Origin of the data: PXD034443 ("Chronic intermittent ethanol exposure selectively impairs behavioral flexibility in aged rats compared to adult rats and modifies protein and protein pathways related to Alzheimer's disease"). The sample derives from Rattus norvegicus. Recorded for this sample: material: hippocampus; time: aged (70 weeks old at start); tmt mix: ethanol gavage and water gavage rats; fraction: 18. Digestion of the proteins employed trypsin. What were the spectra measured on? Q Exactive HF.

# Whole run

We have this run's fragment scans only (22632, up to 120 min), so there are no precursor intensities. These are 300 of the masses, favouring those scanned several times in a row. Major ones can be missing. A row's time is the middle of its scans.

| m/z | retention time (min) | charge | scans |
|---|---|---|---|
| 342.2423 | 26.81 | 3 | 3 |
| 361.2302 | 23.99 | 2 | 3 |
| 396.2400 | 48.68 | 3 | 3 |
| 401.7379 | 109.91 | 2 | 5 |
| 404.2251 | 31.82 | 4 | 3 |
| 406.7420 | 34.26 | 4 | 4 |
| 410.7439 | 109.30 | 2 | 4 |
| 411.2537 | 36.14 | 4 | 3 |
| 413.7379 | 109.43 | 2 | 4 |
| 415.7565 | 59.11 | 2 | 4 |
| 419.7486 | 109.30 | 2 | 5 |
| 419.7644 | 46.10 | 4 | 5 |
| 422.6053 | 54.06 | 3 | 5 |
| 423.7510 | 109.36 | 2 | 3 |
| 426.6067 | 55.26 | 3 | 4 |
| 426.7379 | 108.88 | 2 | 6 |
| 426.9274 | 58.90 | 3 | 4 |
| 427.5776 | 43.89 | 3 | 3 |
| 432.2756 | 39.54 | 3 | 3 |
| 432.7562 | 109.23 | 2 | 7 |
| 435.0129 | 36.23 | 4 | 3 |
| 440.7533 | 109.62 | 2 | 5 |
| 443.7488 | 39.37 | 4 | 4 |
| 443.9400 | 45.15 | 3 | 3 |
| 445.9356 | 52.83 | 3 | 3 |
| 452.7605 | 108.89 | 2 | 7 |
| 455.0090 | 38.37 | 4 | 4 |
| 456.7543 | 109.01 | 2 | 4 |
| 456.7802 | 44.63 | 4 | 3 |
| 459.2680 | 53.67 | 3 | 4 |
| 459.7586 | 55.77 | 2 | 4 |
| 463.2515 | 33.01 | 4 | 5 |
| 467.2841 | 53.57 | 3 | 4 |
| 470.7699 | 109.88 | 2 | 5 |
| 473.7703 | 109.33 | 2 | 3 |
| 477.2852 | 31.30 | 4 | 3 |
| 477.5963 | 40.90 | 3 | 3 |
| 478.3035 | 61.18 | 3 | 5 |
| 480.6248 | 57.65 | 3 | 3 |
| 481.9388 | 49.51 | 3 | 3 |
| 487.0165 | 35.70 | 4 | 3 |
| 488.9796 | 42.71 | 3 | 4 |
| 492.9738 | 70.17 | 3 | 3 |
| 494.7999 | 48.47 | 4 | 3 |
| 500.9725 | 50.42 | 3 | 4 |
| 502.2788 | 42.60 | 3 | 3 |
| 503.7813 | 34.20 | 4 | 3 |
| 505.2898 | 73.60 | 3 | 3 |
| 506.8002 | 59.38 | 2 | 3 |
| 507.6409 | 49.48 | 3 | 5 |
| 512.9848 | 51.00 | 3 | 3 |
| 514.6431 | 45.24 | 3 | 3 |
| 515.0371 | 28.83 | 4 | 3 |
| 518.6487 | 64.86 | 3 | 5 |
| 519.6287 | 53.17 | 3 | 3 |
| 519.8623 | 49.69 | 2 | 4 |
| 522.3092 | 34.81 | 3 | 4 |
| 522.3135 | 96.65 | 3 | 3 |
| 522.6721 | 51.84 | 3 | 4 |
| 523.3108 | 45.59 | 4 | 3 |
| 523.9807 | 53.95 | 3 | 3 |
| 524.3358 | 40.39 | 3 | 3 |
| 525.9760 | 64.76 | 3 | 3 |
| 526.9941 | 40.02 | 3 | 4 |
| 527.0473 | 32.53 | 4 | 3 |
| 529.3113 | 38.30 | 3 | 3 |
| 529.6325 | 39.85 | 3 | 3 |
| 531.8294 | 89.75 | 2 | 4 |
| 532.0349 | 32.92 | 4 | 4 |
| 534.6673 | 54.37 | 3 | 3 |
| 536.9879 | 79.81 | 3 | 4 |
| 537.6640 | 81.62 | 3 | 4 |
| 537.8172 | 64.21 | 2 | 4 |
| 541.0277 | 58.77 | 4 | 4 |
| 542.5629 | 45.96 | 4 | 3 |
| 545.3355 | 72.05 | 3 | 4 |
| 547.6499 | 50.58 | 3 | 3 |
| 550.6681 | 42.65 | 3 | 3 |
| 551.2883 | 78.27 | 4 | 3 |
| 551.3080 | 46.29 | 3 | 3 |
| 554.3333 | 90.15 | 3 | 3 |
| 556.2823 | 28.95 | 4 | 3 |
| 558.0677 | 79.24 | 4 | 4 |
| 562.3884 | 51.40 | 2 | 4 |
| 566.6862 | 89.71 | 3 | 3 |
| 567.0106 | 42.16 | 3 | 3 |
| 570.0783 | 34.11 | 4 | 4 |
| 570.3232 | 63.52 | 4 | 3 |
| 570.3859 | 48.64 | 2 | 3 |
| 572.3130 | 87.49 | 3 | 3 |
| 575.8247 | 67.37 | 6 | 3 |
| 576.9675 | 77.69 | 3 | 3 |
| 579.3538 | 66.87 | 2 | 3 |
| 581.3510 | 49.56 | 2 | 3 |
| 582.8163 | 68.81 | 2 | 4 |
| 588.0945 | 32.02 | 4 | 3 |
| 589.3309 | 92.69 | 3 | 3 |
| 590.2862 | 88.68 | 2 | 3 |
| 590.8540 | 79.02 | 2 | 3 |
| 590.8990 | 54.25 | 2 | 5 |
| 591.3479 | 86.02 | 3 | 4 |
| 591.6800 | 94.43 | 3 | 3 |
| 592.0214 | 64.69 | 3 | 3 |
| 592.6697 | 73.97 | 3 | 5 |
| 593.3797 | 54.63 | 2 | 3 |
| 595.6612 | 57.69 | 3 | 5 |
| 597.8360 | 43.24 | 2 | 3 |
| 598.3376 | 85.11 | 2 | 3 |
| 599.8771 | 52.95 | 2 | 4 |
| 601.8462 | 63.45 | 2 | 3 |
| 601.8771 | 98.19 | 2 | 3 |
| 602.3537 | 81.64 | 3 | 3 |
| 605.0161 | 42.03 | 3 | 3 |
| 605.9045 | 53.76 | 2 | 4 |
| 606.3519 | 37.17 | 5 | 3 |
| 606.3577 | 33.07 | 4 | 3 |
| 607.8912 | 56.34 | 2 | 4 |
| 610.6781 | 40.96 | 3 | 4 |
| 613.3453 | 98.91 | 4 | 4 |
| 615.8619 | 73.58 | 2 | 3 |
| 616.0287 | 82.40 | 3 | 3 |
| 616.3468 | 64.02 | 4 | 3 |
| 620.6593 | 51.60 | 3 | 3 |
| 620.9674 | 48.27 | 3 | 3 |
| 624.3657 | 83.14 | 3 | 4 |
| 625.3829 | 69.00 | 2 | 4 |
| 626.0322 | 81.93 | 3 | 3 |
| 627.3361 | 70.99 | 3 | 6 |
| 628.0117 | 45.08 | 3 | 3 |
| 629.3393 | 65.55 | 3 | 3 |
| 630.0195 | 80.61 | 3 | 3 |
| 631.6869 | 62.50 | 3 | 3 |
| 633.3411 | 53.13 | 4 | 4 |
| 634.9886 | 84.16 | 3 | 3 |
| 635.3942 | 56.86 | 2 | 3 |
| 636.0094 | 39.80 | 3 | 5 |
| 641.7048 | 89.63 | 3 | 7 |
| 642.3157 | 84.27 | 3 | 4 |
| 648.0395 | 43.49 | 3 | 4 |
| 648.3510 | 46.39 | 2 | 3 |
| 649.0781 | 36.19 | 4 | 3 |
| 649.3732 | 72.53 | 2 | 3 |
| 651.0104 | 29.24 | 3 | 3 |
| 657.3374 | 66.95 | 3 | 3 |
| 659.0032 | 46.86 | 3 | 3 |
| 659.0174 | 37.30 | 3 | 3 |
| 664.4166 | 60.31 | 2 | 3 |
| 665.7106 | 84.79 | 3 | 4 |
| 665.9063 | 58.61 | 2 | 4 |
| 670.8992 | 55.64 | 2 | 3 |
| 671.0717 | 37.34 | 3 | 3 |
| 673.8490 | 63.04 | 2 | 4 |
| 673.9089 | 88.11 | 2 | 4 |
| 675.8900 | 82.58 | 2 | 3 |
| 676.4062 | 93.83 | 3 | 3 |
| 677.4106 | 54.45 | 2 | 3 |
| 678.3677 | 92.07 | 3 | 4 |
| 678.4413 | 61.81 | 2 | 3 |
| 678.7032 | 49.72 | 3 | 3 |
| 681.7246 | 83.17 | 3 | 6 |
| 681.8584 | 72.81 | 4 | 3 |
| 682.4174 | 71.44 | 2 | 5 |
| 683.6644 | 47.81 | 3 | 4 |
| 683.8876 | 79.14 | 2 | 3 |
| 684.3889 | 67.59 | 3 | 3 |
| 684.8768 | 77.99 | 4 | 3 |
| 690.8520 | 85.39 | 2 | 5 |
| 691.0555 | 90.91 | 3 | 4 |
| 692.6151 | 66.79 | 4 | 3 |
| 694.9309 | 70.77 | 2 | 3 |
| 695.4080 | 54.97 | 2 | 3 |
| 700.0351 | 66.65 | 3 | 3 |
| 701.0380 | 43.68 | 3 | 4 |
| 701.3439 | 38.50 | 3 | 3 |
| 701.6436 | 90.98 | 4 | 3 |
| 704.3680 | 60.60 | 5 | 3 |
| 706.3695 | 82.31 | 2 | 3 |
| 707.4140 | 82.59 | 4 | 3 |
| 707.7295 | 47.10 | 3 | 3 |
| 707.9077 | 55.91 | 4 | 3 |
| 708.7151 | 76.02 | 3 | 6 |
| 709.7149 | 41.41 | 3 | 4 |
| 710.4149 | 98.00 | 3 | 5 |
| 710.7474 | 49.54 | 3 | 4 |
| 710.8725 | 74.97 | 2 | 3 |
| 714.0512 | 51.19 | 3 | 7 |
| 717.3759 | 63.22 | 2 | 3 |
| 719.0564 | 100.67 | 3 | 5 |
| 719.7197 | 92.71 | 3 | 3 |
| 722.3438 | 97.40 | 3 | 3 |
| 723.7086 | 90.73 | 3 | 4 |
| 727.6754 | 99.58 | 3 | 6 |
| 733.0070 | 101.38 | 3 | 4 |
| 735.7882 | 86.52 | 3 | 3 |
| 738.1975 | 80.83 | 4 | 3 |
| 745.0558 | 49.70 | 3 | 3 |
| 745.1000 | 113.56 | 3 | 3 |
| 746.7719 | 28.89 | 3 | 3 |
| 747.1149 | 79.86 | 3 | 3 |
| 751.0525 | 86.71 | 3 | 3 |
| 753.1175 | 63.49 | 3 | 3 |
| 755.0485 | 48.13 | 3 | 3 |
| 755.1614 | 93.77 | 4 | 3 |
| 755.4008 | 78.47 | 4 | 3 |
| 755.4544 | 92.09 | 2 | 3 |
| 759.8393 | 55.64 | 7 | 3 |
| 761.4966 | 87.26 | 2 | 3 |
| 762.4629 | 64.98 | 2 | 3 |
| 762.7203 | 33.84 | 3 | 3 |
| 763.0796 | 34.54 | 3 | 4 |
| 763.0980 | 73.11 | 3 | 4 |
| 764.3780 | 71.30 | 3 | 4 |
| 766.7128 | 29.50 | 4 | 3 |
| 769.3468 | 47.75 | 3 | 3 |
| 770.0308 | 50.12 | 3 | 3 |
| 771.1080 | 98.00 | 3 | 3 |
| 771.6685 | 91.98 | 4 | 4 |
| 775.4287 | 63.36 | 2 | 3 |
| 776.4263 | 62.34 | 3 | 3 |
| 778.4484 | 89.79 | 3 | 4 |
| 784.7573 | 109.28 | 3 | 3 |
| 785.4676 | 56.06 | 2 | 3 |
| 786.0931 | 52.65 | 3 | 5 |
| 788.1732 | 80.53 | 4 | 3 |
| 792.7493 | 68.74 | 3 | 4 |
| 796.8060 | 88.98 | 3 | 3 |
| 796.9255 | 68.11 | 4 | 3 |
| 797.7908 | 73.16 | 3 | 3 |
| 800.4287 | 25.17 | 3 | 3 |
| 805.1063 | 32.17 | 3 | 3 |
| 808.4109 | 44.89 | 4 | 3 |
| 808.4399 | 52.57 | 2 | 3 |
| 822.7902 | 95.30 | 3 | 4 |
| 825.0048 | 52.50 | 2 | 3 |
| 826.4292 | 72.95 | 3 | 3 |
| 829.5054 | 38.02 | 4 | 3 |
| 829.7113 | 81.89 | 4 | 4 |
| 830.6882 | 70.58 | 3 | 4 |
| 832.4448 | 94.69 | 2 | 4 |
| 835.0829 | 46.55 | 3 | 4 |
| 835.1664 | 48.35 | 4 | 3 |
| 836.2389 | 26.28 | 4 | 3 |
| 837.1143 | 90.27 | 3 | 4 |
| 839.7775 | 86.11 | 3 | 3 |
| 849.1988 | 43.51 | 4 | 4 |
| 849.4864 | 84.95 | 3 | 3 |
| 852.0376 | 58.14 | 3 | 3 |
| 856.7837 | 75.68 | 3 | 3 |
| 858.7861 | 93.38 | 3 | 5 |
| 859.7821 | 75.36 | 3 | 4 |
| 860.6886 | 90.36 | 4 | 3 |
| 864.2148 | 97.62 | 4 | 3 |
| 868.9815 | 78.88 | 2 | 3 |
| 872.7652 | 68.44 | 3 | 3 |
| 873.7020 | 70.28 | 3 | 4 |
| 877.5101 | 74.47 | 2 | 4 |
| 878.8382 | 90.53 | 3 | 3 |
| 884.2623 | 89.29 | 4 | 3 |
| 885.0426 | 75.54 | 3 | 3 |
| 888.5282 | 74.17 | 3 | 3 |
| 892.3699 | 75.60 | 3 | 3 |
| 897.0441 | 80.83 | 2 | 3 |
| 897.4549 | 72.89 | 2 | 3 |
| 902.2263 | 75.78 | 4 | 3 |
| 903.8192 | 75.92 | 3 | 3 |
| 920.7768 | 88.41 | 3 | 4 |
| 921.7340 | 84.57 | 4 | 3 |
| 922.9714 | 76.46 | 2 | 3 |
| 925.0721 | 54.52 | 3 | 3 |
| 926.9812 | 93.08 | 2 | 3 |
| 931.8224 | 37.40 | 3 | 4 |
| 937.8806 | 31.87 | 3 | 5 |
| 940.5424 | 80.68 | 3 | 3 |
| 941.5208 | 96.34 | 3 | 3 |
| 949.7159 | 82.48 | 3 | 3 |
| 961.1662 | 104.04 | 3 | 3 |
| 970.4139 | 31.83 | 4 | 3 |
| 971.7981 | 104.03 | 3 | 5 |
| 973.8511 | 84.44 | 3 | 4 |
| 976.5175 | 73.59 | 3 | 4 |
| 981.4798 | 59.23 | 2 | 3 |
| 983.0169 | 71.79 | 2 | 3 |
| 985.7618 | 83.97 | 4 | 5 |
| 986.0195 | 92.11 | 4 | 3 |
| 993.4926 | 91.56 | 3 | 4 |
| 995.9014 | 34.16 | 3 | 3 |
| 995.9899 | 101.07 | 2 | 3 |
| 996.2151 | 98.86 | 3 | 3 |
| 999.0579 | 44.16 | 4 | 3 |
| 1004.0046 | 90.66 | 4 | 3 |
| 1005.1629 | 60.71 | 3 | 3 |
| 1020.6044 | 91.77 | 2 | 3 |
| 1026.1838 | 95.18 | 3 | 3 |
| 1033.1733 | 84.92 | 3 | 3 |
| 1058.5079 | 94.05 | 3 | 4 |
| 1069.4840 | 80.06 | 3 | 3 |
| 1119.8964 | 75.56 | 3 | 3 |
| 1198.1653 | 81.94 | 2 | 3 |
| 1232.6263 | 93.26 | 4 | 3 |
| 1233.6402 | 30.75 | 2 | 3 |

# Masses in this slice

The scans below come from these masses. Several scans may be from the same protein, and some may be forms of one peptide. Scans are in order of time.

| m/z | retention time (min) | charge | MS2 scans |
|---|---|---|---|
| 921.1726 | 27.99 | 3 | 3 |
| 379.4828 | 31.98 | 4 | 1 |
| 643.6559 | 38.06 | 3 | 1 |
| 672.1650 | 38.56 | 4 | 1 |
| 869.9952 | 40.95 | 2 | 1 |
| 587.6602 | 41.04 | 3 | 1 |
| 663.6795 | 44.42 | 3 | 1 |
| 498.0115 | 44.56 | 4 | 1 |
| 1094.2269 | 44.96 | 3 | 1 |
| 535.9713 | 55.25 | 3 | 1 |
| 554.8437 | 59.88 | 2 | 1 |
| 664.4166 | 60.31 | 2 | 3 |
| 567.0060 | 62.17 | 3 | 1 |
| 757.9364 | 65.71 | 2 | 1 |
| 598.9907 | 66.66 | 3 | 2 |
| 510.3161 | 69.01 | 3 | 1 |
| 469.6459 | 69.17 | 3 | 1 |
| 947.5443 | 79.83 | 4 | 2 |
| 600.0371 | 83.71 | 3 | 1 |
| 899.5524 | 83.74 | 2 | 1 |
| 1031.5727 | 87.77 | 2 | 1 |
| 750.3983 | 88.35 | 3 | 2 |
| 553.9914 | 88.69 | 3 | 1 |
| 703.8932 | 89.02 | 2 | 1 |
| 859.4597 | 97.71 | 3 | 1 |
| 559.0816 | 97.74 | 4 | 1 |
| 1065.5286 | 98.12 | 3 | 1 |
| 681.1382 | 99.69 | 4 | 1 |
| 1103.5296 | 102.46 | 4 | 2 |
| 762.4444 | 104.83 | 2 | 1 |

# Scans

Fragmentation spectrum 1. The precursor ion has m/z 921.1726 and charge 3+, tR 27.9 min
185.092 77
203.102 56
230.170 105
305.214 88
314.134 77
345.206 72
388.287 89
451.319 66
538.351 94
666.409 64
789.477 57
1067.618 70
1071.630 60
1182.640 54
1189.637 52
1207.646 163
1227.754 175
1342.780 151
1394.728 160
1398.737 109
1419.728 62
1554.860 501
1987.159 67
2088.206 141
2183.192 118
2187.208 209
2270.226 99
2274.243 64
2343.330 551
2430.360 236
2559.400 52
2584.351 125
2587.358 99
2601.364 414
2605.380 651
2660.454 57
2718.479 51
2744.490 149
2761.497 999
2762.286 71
Assigned peaks:
y1: 451.319
y2: 538.351
y3: 666.409
y5: 1227.754
y6: 1342.780
y8: 1554.860
y9: 1987.159
y10: 2088.206
y13: 2343.330
y14: 2430.360
y15: 2559.400
y16: 2660.454
b2: 203.102
b9: 1207.646
b11: 1419.728
b2-H2O: 185.092
b3-H2O: 314.134
b9-H2O: 1189.637
prec: 2761.497
int. PSATK(tmtpro): 789.477
intact tag: 305.214
Putative peptide: TTESPSATK(tmtpro)PDDK(tmtpro)EQSK(tmtpro)
Probability correct: 0.99

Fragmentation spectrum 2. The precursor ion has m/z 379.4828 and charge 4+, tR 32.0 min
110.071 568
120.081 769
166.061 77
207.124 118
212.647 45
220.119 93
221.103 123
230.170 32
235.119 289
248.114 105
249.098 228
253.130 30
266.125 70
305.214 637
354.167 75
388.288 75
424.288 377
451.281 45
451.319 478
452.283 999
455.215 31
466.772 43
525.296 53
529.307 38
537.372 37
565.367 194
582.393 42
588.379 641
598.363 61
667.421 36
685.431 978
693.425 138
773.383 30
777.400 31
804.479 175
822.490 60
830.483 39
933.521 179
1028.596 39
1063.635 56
Assigned peaks:
y1: 451.319
y2: 588.379
y3: 685.431
y4: 822.490
y6: 1063.635
b1: 452.283
b2: 565.367
b3: 693.425
b4: 830.483
y3-H2O: 667.421
y4-H2O: 804.479
y5-NH3: 933.521
a1: 424.288
a2: 537.372
int. HP-CO: 207.124
int. HP: 235.119
int. QH: 266.125
imm. H: 110.071
imm. F: 120.081
intact tag: 305.214
Putative peptide: (tmtpro)-FLQHPHK(tmtpro)
Probability correct: 0.99

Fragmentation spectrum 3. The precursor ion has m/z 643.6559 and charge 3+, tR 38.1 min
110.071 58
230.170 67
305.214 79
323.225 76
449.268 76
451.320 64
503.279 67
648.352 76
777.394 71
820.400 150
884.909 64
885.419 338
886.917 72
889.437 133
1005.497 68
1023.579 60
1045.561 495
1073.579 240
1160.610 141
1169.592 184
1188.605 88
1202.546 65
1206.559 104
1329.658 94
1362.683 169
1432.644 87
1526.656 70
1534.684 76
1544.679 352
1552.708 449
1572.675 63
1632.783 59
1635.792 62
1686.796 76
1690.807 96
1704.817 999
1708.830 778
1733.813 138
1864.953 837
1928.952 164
Assigned peaks: no ion series assigned
Putative peptide: unknown

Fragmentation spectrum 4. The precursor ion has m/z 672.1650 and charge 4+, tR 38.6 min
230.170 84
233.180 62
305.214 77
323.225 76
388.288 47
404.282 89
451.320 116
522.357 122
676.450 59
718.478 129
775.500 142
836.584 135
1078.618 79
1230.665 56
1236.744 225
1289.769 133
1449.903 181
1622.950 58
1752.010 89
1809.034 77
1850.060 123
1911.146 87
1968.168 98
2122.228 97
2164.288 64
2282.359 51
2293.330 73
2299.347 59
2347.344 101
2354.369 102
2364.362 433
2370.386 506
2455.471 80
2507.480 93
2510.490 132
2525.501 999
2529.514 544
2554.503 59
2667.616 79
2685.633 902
Assigned peaks:
y1: 451.320
y2: 522.357
y4: 718.478
y5: 775.500
y8: 1449.903
y12: 1850.060
y13: 2282.359
b1: 404.282
b2: 836.584
b6: 1236.744
b9: 1911.146
b10: 1968.168
b12: 2164.288
prec: 2685.633
intact tag: 305.214
Putative peptide: (tmtpro)-VK(tmtpro)PTSDK(tmtpro)NQGPVAK(tmtpro)
Probability correct: 0.99

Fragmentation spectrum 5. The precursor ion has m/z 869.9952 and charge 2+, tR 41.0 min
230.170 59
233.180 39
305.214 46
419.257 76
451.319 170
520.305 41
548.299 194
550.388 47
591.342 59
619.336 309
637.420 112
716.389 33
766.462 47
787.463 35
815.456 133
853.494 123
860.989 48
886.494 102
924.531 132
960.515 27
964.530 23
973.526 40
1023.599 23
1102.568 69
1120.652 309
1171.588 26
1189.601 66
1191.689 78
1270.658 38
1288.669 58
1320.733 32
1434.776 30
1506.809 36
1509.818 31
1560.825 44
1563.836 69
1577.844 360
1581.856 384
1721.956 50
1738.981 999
Assigned peaks:
y1: 451.319
y2: 550.388
y3: 637.420
y4: 766.462
y5: 853.494
y6: 924.531
y7: 1023.599
y8: 1120.652
y9: 1191.689
y10: 1320.733
b1: 419.257
b2: 548.299
b3: 619.336
b4: 716.389
b5: 815.456
b6: 886.494
b7: 973.526
b8: 1102.568
b9: 1189.601
b10: 1288.669
b9-H2O: 1171.588
b10-H2O: 1270.658
a2: 520.305
a3: 591.342
a5: 787.463
prec-H2O^2+: 860.989
prec: 1738.981
intact tag: 305.214
Putative peptide: (tmtpro)-NEAPVASESVK(tmtpro)
Probability correct: 0.99

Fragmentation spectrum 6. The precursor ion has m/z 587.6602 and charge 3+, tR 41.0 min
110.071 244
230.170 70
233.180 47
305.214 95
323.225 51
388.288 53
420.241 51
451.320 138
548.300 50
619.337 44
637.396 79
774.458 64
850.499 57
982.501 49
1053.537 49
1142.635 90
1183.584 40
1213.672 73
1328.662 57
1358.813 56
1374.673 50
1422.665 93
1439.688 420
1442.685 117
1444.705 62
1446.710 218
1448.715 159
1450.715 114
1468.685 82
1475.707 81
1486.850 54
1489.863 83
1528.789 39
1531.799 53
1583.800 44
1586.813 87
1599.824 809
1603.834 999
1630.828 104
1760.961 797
Assigned peaks:
y1: 451.320
y8: 1142.635
y9: 1213.672
b2: 548.300
b3: 619.337
prec: 1760.961
intact tag: 305.214
Putative peptide: (tmtpro)-NEAPVASESVK(tmtpro) plus a sodium ion in place of a proton (+21.982 Da), site not determined
Probability correct: 0.30

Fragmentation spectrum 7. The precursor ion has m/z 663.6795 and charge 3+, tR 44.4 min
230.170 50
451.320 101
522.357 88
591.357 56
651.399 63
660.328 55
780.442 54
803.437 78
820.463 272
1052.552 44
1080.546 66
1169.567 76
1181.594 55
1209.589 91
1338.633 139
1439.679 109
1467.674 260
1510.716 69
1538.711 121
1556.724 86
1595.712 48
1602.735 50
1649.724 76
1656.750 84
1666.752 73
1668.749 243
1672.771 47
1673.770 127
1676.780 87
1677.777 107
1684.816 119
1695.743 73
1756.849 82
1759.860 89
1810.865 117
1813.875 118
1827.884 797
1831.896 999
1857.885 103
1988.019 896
Assigned peaks:
y1: 451.320
y2: 522.357
y3: 651.399
y4: 780.442
y7: 1169.567
b4: 820.463
b6: 1080.546
b7: 1209.589
b8: 1338.633
b9: 1467.674
b10: 1538.711
b2-NH3: 591.357
b4-NH3: 803.437
a6: 1052.552
a7: 1181.594
a9: 1439.679
a10: 1510.716
Putative peptide: (tmtpro)-FRPDMEEEEAK(tmtpro)
Probability correct: 0.99

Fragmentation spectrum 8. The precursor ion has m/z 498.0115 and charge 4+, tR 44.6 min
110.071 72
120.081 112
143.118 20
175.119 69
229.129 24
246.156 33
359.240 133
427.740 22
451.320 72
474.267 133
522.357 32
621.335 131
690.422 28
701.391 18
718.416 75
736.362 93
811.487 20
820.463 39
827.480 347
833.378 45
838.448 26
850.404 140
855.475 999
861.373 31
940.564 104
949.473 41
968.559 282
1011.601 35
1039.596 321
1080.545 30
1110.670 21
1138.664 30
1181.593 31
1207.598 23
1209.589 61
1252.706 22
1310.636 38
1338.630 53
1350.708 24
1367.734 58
Same neutral mass as scan 7, at another charge and at about the same time. The peaks in common include scan 7's b4, b6, b7, b8, y1 and y2.
Assigned peaks:
y1: 451.320
y2: 522.357
b4: 820.463
b6: 1080.545
b7: 1209.589
b8: 1338.630
a7: 1181.593
a8: 1310.636
imm. F: 120.081
Putative peptide: (tmtpro)-FRPDMEEEEAK(tmtpro)
Probability correct: 0.90
Probable co-eluting peptide: (tmtpro)-RGEAHLAVNDFDLAR, charge 4, m/z 497.77; its peaks: y1 175.119, y2 246.156, y3 359.240, y4 474.267, y5 621.335, b4 718.416, y6 736.362, y7 850.404, b5 855.475, y8 949.473, b6 968.559, b7 1039.596, b8 1138.664, b9 1252.706, b10 1367.734

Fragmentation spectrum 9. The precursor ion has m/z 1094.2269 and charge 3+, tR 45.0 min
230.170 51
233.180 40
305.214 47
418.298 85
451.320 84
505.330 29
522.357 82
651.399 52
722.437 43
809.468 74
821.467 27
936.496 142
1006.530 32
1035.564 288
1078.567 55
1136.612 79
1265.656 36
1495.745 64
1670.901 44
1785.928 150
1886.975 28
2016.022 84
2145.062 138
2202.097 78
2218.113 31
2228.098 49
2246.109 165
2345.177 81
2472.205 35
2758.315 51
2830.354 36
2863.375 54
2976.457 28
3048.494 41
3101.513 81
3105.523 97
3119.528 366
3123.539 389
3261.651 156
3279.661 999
Assigned peaks:
y1: 451.320
y2: 522.357
y3: 651.399
y4: 722.437
y5: 809.468
y7: 1035.564
y8: 1136.612
y9: 1265.656
y11: 1495.745
y16: 2345.177
y21: 2863.375
b1: 418.298
b2: 505.330
b5: 821.467
b6: 936.496
b8: 1078.567
b10: 1670.901
b11: 1785.928
b12: 1886.975
b13: 2016.022
b14: 2145.062
b15: 2246.109
b17: 2472.205
b21: 2830.354
y20-H2O: 2758.315
b15-H2O: 2228.098
a15: 2218.113
intact tag: 305.214
Putative peptide: (tmtpro)-LSTSQDAAC(cam)K(tmtpro)DTEETPESAEAK(tmtpro)
Probability correct: 0.99

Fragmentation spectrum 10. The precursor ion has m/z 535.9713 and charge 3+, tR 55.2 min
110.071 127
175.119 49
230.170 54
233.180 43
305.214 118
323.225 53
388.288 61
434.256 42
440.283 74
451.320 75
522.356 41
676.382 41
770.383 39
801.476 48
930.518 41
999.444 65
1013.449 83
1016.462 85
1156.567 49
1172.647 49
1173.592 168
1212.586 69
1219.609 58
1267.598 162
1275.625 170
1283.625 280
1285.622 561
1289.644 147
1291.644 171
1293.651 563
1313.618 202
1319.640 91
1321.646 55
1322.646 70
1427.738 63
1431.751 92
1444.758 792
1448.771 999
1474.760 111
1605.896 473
Assigned peaks: no ion series assigned
Putative peptide: no reliable match

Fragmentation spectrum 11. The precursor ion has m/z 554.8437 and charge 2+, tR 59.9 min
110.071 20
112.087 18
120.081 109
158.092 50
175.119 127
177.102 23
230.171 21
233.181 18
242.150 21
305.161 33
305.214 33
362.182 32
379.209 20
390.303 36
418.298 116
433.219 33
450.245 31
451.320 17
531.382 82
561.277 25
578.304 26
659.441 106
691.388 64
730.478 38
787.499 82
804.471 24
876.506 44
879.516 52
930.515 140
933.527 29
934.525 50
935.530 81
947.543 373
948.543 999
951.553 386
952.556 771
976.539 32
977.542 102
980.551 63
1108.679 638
Assigned peaks:
y1: 175.119
y3: 379.209
y4: 450.245
y5: 578.304
y6: 691.388
b1: 418.298
b2: 531.382
b3: 659.441
b4: 730.478
b5: 787.499
y1-NH3: 158.092
y2-NH3: 305.161
y3-NH3: 362.182
y4-NH3: 433.219
y5-NH3: 561.277
a1: 390.303
prec: 1108.679
imm. R-NH3: 112.087
imm. F: 120.081
intact tag: 305.214
Putative peptide: (tmtpro)-LLQAGFR
Probability correct: 0.99

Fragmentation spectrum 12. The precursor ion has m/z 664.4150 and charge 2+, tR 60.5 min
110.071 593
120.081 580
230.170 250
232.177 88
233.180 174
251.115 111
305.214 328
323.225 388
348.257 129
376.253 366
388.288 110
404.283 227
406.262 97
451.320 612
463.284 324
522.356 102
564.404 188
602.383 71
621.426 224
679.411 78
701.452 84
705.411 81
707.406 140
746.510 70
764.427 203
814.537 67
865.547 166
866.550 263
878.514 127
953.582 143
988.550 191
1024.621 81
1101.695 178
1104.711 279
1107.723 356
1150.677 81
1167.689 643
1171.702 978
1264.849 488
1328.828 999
Assigned peaks:
y1: 451.320
y2: 564.404
y3: 621.426
y5: 865.547
b1: 376.253
b2: 463.284
b4: 707.406
b5: 764.427
a1: 348.257
a4: 679.411
imm. F: 120.081
intact tag: 305.214
Putative peptide: (tmtpro)-ASPFGIK(tmtpro)
Probability correct: 0.99

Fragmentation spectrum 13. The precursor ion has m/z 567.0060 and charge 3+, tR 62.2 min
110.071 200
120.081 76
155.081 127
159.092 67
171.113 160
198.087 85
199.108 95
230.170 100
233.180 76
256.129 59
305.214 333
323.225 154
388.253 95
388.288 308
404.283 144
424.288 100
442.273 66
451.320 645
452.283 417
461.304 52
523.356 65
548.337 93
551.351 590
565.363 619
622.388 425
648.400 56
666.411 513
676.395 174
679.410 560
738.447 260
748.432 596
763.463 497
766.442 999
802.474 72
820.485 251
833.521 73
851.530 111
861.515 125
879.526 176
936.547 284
Assigned peaks:
y1: 451.320
y2: 565.363
y3: 666.411
y4: 763.463
y5: 820.485
b1: 452.283
b2: 551.351
b3: 622.388
b4: 679.410
b5: 766.442
b6: 879.526
b7: 936.547
y2-NH3: 548.337
y3-H2O: 648.400
y5-H2O: 802.474
b5-H2O: 748.432
b6-H2O: 861.515
a1: 424.288
a2: 523.356
a5: 738.447
a6: 851.530
int. GP: 155.081
int. VA: 171.113
int. PT: 199.108
int. GPT: 256.129
imm. F: 120.081
intact tag: 305.214
Putative peptide: (tmtpro)-FVAGSLGPTNK(tmtpro)
Probability correct: 0.99

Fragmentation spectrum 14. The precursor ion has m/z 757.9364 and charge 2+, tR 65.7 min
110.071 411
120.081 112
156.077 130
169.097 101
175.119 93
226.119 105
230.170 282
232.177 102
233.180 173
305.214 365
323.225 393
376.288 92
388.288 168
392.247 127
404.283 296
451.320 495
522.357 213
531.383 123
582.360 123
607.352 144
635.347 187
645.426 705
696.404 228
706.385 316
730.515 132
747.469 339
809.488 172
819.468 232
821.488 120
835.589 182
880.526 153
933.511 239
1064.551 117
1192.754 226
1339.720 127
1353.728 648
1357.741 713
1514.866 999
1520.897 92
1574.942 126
Assigned peaks:
y1: 451.320
y2: 582.360
y3: 696.404
y4: 809.488
y5: 880.526
b1: 392.247
b3: 635.347
b4: 706.385
b5: 819.468
b6: 933.511
b7: 1064.551
a3: 607.352
prec: 1514.866
intact tag: 305.214
Putative peptide: (tmtpro)-SGWALNMK(tmtpro)
Probability correct: 0.99

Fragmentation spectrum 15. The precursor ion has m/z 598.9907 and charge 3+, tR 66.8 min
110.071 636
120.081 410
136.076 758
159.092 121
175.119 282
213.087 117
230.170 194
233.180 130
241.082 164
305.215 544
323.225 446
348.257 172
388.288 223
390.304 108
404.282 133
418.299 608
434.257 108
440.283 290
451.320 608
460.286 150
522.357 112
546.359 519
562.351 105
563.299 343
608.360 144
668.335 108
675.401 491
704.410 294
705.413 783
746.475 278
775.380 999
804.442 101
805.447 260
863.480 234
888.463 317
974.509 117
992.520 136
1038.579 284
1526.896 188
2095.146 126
Assigned peaks:
y1: 175.119
y4: 460.286
y6: 704.410
b1: 418.299
b2: 546.359
b3: 675.401
b4: 804.442
a1: 390.304
imm. F: 120.081
intact tag: 305.215
Putative peptide: (tmtpro)-LQEEEGTPFTAIR
Probability correct: 0.99

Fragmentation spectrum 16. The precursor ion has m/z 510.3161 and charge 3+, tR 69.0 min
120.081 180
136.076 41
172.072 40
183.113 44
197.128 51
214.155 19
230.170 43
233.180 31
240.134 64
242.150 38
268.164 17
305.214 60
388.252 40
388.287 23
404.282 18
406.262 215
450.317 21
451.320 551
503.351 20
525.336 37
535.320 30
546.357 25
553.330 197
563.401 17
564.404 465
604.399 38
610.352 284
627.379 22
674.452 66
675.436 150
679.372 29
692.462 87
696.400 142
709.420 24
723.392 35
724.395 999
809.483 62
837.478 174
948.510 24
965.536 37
Assigned peaks:
y1: 451.320
y2: 564.404
y3: 692.462
b1: 406.262
b2: 553.330
b3: 610.352
b4: 724.395
b5: 837.478
b6: 965.536
y3-H2O: 674.452
y3-NH3: 675.436
b2-H2O: 535.320
b6-NH3: 948.510
a2: 525.336
a4: 696.400
a5: 809.483
int. GN: 172.072
int. LQ-CO: 214.155
int. LQ: 242.150
imm. F: 120.081
intact tag: 305.214
Putative peptide: (tmtpro)-TFGNLQLK(tmtpro)
Probability correct: 0.99

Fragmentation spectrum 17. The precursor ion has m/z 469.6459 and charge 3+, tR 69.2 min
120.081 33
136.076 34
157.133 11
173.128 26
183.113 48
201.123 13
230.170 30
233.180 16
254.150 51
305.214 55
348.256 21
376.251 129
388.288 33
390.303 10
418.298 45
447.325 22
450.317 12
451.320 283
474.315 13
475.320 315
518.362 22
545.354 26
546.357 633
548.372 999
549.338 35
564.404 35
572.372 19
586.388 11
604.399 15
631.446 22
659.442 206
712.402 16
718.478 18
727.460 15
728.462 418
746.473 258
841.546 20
Assigned peaks:
y1: 451.320
y2: 548.372
b1: 376.251
b2: 475.320
b3: 546.357
b4: 659.442
b5: 746.473
b5-H2O: 728.462
b6-H2O: 841.546
a1: 348.256
a2: 447.325
a3: 518.362
a4: 631.446
a5: 718.478
int. IS-CO: 173.128
int. IS-H2O: 183.113
int. IS: 201.123
intact tag: 305.214
Putative peptide: (tmtpro)-AVAISLPK(tmtpro)
Probability correct: 0.99

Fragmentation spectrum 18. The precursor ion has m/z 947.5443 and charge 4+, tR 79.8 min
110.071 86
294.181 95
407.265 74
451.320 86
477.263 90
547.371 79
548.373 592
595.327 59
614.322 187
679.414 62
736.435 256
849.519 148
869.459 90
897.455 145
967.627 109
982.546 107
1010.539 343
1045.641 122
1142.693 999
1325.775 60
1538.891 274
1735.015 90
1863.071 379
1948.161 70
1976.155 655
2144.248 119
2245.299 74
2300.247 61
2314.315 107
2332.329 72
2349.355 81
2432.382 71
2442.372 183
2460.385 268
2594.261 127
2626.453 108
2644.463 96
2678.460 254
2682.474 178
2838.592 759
Assigned peaks:
y1: 451.320
y2: 548.373
y3: 679.414
y4: 736.435
y5: 849.519
y7: 1045.641
y8: 1142.693
y23^2+: 1538.891
b2: 477.263
b3: 614.322
b5: 897.455
b6: 1010.539
a5: 869.459
a6: 982.546
int. PPV: 294.181
int. PPVL: 407.265
int. PPVLGM: 595.327
int. PK(tmtpro)PVQI: 967.627
imm. H: 110.071
Putative peptide: (tmtpro)-GDHPWIPK(tmtpro)PVQIPATSQPSPPVLGMPK(tmtpro)
Probability correct: 0.90

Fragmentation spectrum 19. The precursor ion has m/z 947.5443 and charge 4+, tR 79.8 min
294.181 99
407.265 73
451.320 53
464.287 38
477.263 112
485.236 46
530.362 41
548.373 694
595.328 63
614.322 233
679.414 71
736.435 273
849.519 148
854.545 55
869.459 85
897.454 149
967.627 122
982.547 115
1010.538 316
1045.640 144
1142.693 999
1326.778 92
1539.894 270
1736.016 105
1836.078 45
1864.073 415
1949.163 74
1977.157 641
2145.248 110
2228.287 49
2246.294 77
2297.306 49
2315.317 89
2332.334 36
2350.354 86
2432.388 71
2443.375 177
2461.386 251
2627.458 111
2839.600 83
The same precursor as scan 18 and at about the same time. The peaks in common include scan 18's b6, y1, y2, y3, y4, y5, y7 and y8.
Assigned peaks:
y1: 451.320
y2: 548.373
y3: 679.414
y4: 736.435
y5: 849.519
y7: 1045.640
y8: 1142.693
y10: 1326.778
b2: 477.263
b3: 614.322
b5: 897.454
b6: 1010.538
b8: 1539.894
b10: 1736.016
b11: 1864.073
b12: 1977.157
b14: 2145.248
b15: 2246.294
b17: 2461.386
y2-H2O: 530.362
b15-H2O: 2228.287
b16-H2O: 2315.317
b17-H2O: 2443.375
b19-H2O: 2627.458
a5: 869.459
a6: 982.547
a11: 1836.078
a12: 1949.163
int. PPV: 294.181
int. PPVL: 407.265
int. PPVLG: 464.287
int. PATSQ: 485.236
int. PPVLGM: 595.328
int. PK(tmtpro)PVQ: 854.545
int. PK(tmtpro)PVQI: 967.627
Putative peptide: (tmtpro)-GDHPWIPK(tmtpro)PVQIPATSQPSPPVLGMPK(tmtpro)
Probability correct: 0.99

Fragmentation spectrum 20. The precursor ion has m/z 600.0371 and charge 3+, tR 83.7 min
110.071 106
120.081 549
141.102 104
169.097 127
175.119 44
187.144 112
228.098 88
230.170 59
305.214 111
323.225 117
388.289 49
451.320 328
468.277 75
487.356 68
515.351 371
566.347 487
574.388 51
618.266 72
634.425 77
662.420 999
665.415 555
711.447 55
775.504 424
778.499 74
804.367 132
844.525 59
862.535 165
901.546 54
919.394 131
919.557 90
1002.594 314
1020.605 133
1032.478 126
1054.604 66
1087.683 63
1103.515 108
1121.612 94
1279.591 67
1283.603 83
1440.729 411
Assigned peaks:
y1: 451.320
y2: 566.347
y3: 665.415
y4: 778.499
b2: 515.351
b3: 662.420
b4: 775.504
b5: 862.535
b6: 919.557
b7: 1020.605
b5-H2O: 844.525
b6-H2O: 901.546
b7-H2O: 1002.594
a2: 487.356
a3: 634.425
imm. F: 120.081
intact tag: 305.214
Putative peptide: (tmtpro)-PIFISGTIVDK(tmtpro)
Probability correct: 0.99

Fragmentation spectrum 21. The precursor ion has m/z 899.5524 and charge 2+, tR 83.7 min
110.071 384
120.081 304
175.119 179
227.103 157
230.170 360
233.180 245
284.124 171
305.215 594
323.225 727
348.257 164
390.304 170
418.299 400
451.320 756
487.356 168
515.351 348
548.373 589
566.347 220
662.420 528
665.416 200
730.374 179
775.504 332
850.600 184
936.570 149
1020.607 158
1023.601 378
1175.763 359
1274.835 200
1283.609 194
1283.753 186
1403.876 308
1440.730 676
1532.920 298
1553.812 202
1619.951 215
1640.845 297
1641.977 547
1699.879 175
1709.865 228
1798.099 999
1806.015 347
The same neutral mass as scan 20, at another charge and at about the same time. The peaks in common include scan 20's b2, b3, b4, b7, y1, y2 and y3.
Assigned peaks:
y1: 451.320
y2: 566.347
y3: 665.416
y6: 936.570
y7: 1023.601
y9: 1283.753
b2: 515.351
b3: 662.420
b4: 775.504
b7: 1020.607
a2: 487.356
prec: 1798.099
imm. F: 120.081
intact tag: 305.215
Putative peptide: (tmtpro)-PIFISGTIVDK(tmtpro)
Probability correct: 0.99

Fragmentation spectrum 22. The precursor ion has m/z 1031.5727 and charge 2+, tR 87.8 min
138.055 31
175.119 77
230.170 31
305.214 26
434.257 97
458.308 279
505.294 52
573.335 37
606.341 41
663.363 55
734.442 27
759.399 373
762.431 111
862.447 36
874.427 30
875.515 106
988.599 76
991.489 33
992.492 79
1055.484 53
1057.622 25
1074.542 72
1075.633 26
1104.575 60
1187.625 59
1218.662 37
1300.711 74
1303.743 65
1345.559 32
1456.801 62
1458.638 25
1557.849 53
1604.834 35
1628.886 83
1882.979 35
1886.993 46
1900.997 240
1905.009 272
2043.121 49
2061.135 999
Assigned peaks:
y1: 175.119
y4: 458.308
y5: 573.335
y7: 759.399
y8: 874.427
y10: 1074.542
y11: 1187.625
y12: 1300.711
y14: 1456.801
y15: 1557.849
y16: 1628.886
b1: 434.257
b2: 505.294
b3: 606.341
b4: 663.363
b5: 762.431
b6: 875.515
b7: 988.599
b8: 1075.633
b10: 1303.743
b13: 1604.834
b8-H2O: 1057.622
a5: 734.442
intact tag: 305.214
Putative peptide: (tmtpro)-EATGVLLSIDGEDGIIR
Probability correct: 0.99

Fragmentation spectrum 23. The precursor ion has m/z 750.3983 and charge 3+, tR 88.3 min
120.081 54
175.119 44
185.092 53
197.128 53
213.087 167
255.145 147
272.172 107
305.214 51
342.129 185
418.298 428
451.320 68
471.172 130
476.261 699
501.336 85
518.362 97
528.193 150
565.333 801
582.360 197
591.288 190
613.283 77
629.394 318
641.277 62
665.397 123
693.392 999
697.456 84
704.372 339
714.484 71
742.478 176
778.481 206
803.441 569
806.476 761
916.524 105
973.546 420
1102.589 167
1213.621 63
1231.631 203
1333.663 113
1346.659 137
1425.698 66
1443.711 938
Assigned peaks:
y1: 175.119
y2: 272.172
y4: 476.261
y5: 591.288
y6: 704.372
y7: 803.441
y8: 916.524
y9: 973.546
y10: 1102.589
y11: 1231.631
y12: 1346.659
y13: 1443.711
b1: 418.298
b2: 565.333
b3: 693.392
b4: 806.476
b9: 1333.663
y2-NH3: 255.145
y11-H2O: 1213.621
y13-H2O: 1425.698
b2-CH4SO: 501.336
b3-CH4SO: 629.394
b4-CH4SO: 742.478
a3: 665.397
a4: 778.481
int. PD-CO: 185.092
int. PD: 213.087
int. PDE: 342.129
int. PDEE: 471.172
int. PDEEG: 528.193
int. PDEEGI: 641.277
imm. F: 120.081
intact tag: 305.214
Putative peptide: (tmtpro)-LM(ox)QIPDEEGIVIDGFPR
Probability correct: 0.99

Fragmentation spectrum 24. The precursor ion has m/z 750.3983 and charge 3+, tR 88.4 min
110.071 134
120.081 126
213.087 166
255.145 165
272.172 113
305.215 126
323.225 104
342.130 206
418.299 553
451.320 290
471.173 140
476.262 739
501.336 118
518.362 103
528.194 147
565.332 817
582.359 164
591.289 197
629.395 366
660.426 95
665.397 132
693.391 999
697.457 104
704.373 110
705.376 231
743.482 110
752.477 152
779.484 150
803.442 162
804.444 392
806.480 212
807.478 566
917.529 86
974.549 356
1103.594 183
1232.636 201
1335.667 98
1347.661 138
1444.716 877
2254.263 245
The same precursor as scan 23 and at about the same time. The peaks in common include scan 23's b2, b3, b4, y2, y4, y5, y6 and y7.
Assigned peaks:
y2: 272.172
y4: 476.262
y5: 591.289
y6: 704.373
y7: 803.442
b1: 418.299
b2: 565.332
b3: 693.391
b4: 806.480
y2-NH3: 255.145
b2-CH4SO: 501.336
b3-CH4SO: 629.395
a3: 665.397
int. PD: 213.087
int. PDE: 342.130
int. PDEE: 471.173
int. PDEEG: 528.194
imm. F: 120.081
intact tag: 305.215
Putative peptide: (tmtpro)-LM(ox)QIPDEEGIVIDGFPR
Probability correct: 0.99

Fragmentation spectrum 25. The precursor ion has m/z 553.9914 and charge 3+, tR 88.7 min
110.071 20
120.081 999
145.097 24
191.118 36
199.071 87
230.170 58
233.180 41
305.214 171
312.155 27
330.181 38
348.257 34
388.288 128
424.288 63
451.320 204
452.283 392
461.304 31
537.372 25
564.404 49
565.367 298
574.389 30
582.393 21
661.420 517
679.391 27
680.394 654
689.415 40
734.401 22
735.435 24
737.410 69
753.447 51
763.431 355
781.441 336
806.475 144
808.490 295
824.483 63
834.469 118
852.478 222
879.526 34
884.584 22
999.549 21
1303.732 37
Assigned peaks:
y1: 451.320
y2: 564.404
y3: 661.420
y4: 808.490
y5: 879.526
b1: 452.283
b2: 565.367
b3: 680.394
b4: 781.441
b5: 852.478
b6: 999.549
b4-H2O: 763.431
b5-H2O: 834.469
a1: 424.288
a2: 537.372
a4: 753.447
a5: 824.483
imm. F: 120.081
intact tag: 305.214
Putative peptide: (tmtpro)-FLDTAFN(-nh3)LK(tmtpro)
Probability correct: 0.90

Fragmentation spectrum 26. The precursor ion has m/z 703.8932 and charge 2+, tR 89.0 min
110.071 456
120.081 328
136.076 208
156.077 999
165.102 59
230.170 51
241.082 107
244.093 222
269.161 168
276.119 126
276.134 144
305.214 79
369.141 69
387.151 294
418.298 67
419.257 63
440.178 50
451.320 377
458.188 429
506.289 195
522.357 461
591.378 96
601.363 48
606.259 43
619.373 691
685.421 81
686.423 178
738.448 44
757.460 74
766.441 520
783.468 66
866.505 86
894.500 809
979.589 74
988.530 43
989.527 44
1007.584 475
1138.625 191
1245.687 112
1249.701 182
Assigned peaks:
y1: 156.077
y2: 269.161
y8: 988.530
b1: 419.257
b2: 506.289
b3: 619.373
b4: 766.441
b5: 894.500
b6: 1007.584
b7: 1138.625
b3-H2O: 601.363
a3: 591.378
a4: 738.448
a5: 866.505
a6: 979.589
int. FQ: 276.134
imm. H: 110.071
imm. F: 120.081
intact tag: 305.214
y8 13C: 989.527
Putative peptide: (tmtpro)-NSIFQLMIH
Probability correct: 0.99

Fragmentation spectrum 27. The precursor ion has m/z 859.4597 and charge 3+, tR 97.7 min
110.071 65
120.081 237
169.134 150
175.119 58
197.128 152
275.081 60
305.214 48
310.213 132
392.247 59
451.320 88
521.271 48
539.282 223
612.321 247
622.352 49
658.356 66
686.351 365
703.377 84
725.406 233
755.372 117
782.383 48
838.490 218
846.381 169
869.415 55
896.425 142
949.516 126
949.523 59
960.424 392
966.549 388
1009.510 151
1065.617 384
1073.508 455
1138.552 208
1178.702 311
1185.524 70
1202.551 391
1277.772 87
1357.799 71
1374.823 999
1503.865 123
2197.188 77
Assigned peaks:
y1: 175.119
y5: 612.321
y6: 725.406
y7: 838.490
y8: 966.549
y9: 1065.617
y10: 1178.702
y11: 1277.772
y12: 1374.823
y13: 1503.865
b1: 392.247
b2: 539.282
b3: 686.351
b4: 846.381
b5: 960.424
b6: 1073.508
b7: 1202.551
y8-NH3: 949.523
y12-NH3: 1357.799
b2-H2O: 521.271
b3-CH4SO: 622.352
b4-CH4SO: 782.383
b5-CH4SO: 896.425
b6-CH4SO: 1009.510
b7-CH4SO: 1138.552
b7-NH3: 1185.524
a3: 658.356
int. PV-CO: 169.134
int. PV: 197.128
int. C(cam)N: 275.081
int. PVL: 310.213
imm. H: 110.071
imm. F: 120.081
intact tag: 305.214
Putative peptide: (tmtpro)-SM(ox)FC(cam)NLEPVLVQLIHSVNR
Probability correct: 0.99

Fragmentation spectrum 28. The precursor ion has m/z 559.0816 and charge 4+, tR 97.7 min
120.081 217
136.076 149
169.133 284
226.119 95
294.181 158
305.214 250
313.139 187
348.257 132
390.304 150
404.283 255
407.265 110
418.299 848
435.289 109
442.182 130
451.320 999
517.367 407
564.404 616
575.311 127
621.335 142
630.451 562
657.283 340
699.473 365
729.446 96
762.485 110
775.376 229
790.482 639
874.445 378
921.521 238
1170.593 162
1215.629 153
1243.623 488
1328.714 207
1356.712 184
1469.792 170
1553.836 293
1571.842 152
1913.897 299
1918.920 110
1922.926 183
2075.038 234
Assigned peaks:
y1: 451.320
y2: 564.404
b1: 418.299
b8: 1243.623
b9: 1356.712
b10: 1469.792
a1: 390.304
a8: 1215.629
a9: 1328.714
imm. Y: 136.076
intact tag: 305.214
Putative peptide: (tmtpro)-IPVDTYNNILTVLK(tmtpro), carrying a sodium ion in place of a proton (+21.982 Da) at an undetermined site
Probability correct: 0.40

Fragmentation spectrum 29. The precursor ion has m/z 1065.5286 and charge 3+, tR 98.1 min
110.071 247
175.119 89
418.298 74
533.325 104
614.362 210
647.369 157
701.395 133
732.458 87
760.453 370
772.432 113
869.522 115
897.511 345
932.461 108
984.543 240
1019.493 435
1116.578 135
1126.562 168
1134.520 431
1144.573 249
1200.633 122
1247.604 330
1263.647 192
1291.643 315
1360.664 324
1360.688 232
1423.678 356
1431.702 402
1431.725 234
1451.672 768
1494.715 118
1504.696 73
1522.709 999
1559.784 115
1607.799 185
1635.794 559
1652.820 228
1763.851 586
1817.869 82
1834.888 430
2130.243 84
Assigned peaks:
y1: 175.119
y6: 614.362
y7: 701.395
y8: 772.432
y9: 932.461
y10: 1019.493
y11: 1134.520
y12: 1247.604
y13: 1360.688
y14: 1431.725
y15: 1559.784
b1: 418.298
b2: 533.325
b3: 647.369
b4: 760.453
b5: 897.511
b6: 984.543
b7: 1144.573
b8: 1291.643
b9: 1451.672
b10: 1522.709
b11: 1635.794
b12: 1763.851
b13: 1834.888
b7-H2O: 1126.562
b10-H2O: 1504.696
b13-NH3: 1817.869
a4: 732.458
a5: 869.522
a7: 1116.578
a8: 1263.647
a9: 1423.678
a10: 1494.715
a11: 1607.799
imm. H: 110.071
Putative peptide: (tmtpro)-LDNLHSC(cam)FC(cam)ALQALIDSC(cam)ASPASLAR
Probability correct: 0.99

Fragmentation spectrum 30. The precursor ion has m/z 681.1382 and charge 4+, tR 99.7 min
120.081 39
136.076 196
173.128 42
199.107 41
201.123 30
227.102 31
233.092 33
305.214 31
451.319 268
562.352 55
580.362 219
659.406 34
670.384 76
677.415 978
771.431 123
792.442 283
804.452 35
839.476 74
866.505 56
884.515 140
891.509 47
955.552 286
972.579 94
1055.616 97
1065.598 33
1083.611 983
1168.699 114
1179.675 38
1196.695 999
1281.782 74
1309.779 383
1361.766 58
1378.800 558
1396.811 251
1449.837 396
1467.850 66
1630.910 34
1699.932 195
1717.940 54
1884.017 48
Assigned peaks:
y1: 451.319
y2: 580.362
y3: 677.415
y4: 792.442
y5: 891.509
b3: 670.384
b4: 771.431
b5: 884.515
b6: 955.552
b7: 1083.611
b8: 1196.695
b9: 1309.779
b10: 1396.811
b11: 1467.850
b12: 1630.910
b13: 1717.940
y2-H2O: 562.352
y3-H2O: 659.406
b5-H2O: 866.505
b7-H2O: 1065.598
b8-NH3: 1179.675
b10-H2O: 1378.800
b11-H2O: 1449.837
b13-H2O: 1699.932
a7: 1055.616
a8: 1168.699
a9: 1281.782
int. IS-CO: 173.128
int. PE-CO: 199.107
int. IS: 201.123
int. PE: 227.102
imm. Y: 136.076
intact tag: 305.214
Putative peptide: (tmtpro)-DIHTLAQLISAYSLVDPEK(tmtpro)
Probability correct: 0.99

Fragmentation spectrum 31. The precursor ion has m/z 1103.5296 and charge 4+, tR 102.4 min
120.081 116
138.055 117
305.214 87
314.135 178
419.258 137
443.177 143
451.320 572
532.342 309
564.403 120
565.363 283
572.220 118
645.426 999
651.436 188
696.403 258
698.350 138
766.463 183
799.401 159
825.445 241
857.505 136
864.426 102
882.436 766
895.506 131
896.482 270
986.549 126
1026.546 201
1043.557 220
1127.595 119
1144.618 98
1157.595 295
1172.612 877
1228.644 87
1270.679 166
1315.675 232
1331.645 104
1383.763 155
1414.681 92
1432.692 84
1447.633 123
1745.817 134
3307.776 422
Assigned peaks:
y1: 451.320
y2: 565.363
y3: 696.403
y4: 825.445
y5: 896.482
y7: 1157.595
y8: 1270.679
y9: 1383.763
b1: 419.258
b2: 532.342
b3: 645.426
b5: 857.505
b6: 986.549
b8: 1172.612
b7-NH3: 1026.546
a8: 1144.618
int. PTD: 314.135
int. EPTD: 443.177
int. PTDEE: 572.220
imm. F: 120.081
intact tag: 305.214
Putative peptide: (tmtpro)-NILPDEGEPTDEETTGDISDSM(ox)DFVLLNFAEMNK(tmtpro)
Probability correct: 0.90

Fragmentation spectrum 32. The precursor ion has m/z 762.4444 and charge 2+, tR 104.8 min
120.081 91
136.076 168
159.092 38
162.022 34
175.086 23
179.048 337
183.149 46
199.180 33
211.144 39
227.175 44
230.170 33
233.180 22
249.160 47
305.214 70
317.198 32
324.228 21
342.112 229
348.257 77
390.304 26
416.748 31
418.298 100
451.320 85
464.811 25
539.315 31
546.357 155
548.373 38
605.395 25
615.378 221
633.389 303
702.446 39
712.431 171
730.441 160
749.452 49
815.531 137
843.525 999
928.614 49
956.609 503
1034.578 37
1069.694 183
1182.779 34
Assigned peaks:
y1: 179.048
y2: 342.112
b1: 418.298
b2: 546.357
b3: 633.389
b4: 730.441
b5: 843.525
b6: 956.609
b7: 1069.694
b8: 1182.779
b3-H2O: 615.378
b4-H2O: 712.431
a1: 390.304
a3: 605.395
a4: 702.446
a5: 815.531
a6: 928.614
int. PI-CO: 183.149
int. II-CO: 199.180
int. PI: 211.144
int. II: 227.175
int. PII: 324.228
imm. Y: 136.076
intact tag: 305.214
Putative peptide: (tmtpro)-LQSPIILLYC(cam)
Probability correct: 0.99

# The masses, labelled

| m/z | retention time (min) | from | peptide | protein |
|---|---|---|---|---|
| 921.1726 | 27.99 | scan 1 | TTESPSATK(tmtpro)PDDK(tmtpro)EQSK(tmtpro) | Map6 |
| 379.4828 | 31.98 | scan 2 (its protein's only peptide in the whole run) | (tmtpro)-FLQHPHK(tmtpro) | Adgrg1 (rests on one peptide) |
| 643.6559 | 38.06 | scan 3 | not assigned | - |
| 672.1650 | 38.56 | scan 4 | (tmtpro)-VK(tmtpro)PTSDK(tmtpro)NQGPVAK(tmtpro) | Map6 |
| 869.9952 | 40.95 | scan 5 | (tmtpro)-NEAPVASESVK(tmtpro) | Map6 |
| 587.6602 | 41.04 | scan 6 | (tmtpro)-NEAPVASESVK(tmtpro) plus a sodium ion in place of a proton (+21.982 Da), site not determined (only a guess) | Map6, if the peptide is right |
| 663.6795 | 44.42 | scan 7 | (tmtpro)-FRPDMEEEEAK(tmtpro) | Psmb7 |
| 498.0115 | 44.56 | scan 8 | (tmtpro)-FRPDMEEEEAK(tmtpro) | Psmb7 |
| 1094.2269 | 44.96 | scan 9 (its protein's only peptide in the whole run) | (tmtpro)-LSTSQDAAC(cam)K(tmtpro)DTEETPESAEAK(tmtpro) | Ppp6r3 (rests on one peptide) |
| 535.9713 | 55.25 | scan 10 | not assigned | - |
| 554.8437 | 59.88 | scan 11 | (tmtpro)-LLQAGFR | Dnpep |
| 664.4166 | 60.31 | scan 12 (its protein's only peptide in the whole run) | (tmtpro)-ASPFGIK(tmtpro) | Cracd (rests on one peptide) |
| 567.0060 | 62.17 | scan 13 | (tmtpro)-FVAGSLGPTNK(tmtpro) | Mtr |
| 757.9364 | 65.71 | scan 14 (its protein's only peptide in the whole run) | (tmtpro)-SGWALNMK(tmtpro) | Csk (rests on one peptide) |
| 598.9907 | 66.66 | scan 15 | (tmtpro)-LQEEEGTPFTAIR | Cdk14 |
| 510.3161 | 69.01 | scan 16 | (tmtpro)-TFGNLQLK(tmtpro) | Grin2b |
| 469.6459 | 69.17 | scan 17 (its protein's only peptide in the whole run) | (tmtpro)-AVAISLPK(tmtpro) | Serpinh1 (rests on one peptide) |
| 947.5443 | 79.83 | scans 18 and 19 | (tmtpro)-GDHPWIPK(tmtpro)PVQIPATSQPSPPVLGMPK(tmtpro) | Map6 |
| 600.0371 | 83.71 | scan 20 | (tmtpro)-PIFISGTIVDK(tmtpro) | Mtr |
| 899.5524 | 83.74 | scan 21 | (tmtpro)-PIFISGTIVDK(tmtpro) | Mtr |
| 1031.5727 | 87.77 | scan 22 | (tmtpro)-EATGVLLSIDGEDGIIR | Supt5h |
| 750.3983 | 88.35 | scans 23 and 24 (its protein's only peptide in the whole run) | (tmtpro)-LM(ox)QIPDEEGIVIDGFPR | Ak5 (rests on one peptide) |
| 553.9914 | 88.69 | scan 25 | (tmtpro)-FLDTAFN(-nh3)LK(tmtpro) | Ogdhl |
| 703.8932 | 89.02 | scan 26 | (tmtpro)-NSIFQLMIH | Slc24a2 |
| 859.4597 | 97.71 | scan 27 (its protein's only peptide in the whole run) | (tmtpro)-SM(ox)FC(cam)NLEPVLVQLIHSVNR | Vps35l (rests on one peptide) |
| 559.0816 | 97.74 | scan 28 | (tmtpro)-IPVDTYNNILTVLK(tmtpro) plus a sodium ion in place of a proton (+21.982 Da), site not determined (only a guess) | Vps35, if the peptide is right |
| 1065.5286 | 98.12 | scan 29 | (tmtpro)-LDNLHSC(cam)FC(cam)ALQALIDSC(cam)ASPASLAR | Dnpep |
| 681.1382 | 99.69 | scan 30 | (tmtpro)-DIHTLAQLISAYSLVDPEK(tmtpro) | Srp72 |
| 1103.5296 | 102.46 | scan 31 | (tmtpro)-NILPDEGEPTDEETTGDISDSM(ox)DFVLLNFAEMNK(tmtpro) | Vps35 |
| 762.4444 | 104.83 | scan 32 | (tmtpro)-LQSPIILLYC(cam) | Grin2b |

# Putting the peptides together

- Scans 1, 4, 5, 18 and 19: 4 peptides of Microtubule-associated protein 6 (Map6, Q63560). These scans cover residues 167-193, 587-603, 617-630 and 802-812 of its 952 residues. Scan 6 may belong here too.
- Scans 11 and 29: 2 peptides of Aspartyl aminopeptidase (Dnpep, A6JW17). These scans cover residues 47-53 and 268-293 of its 480 residues.
- Scans 13, 20 and 21: 2 peptides of Methionine synthase (Mtr, Q9Z2Q4). These scans cover residues 128-138 and 209-219 of its 1253 residues.
- Scans 16 and 32: 2 peptides of Glutamate receptor ionotropic, NMDA 2B (Grin2b, Q00960). These scans cover residues 223-232 and 969-976 of its 1482 residues.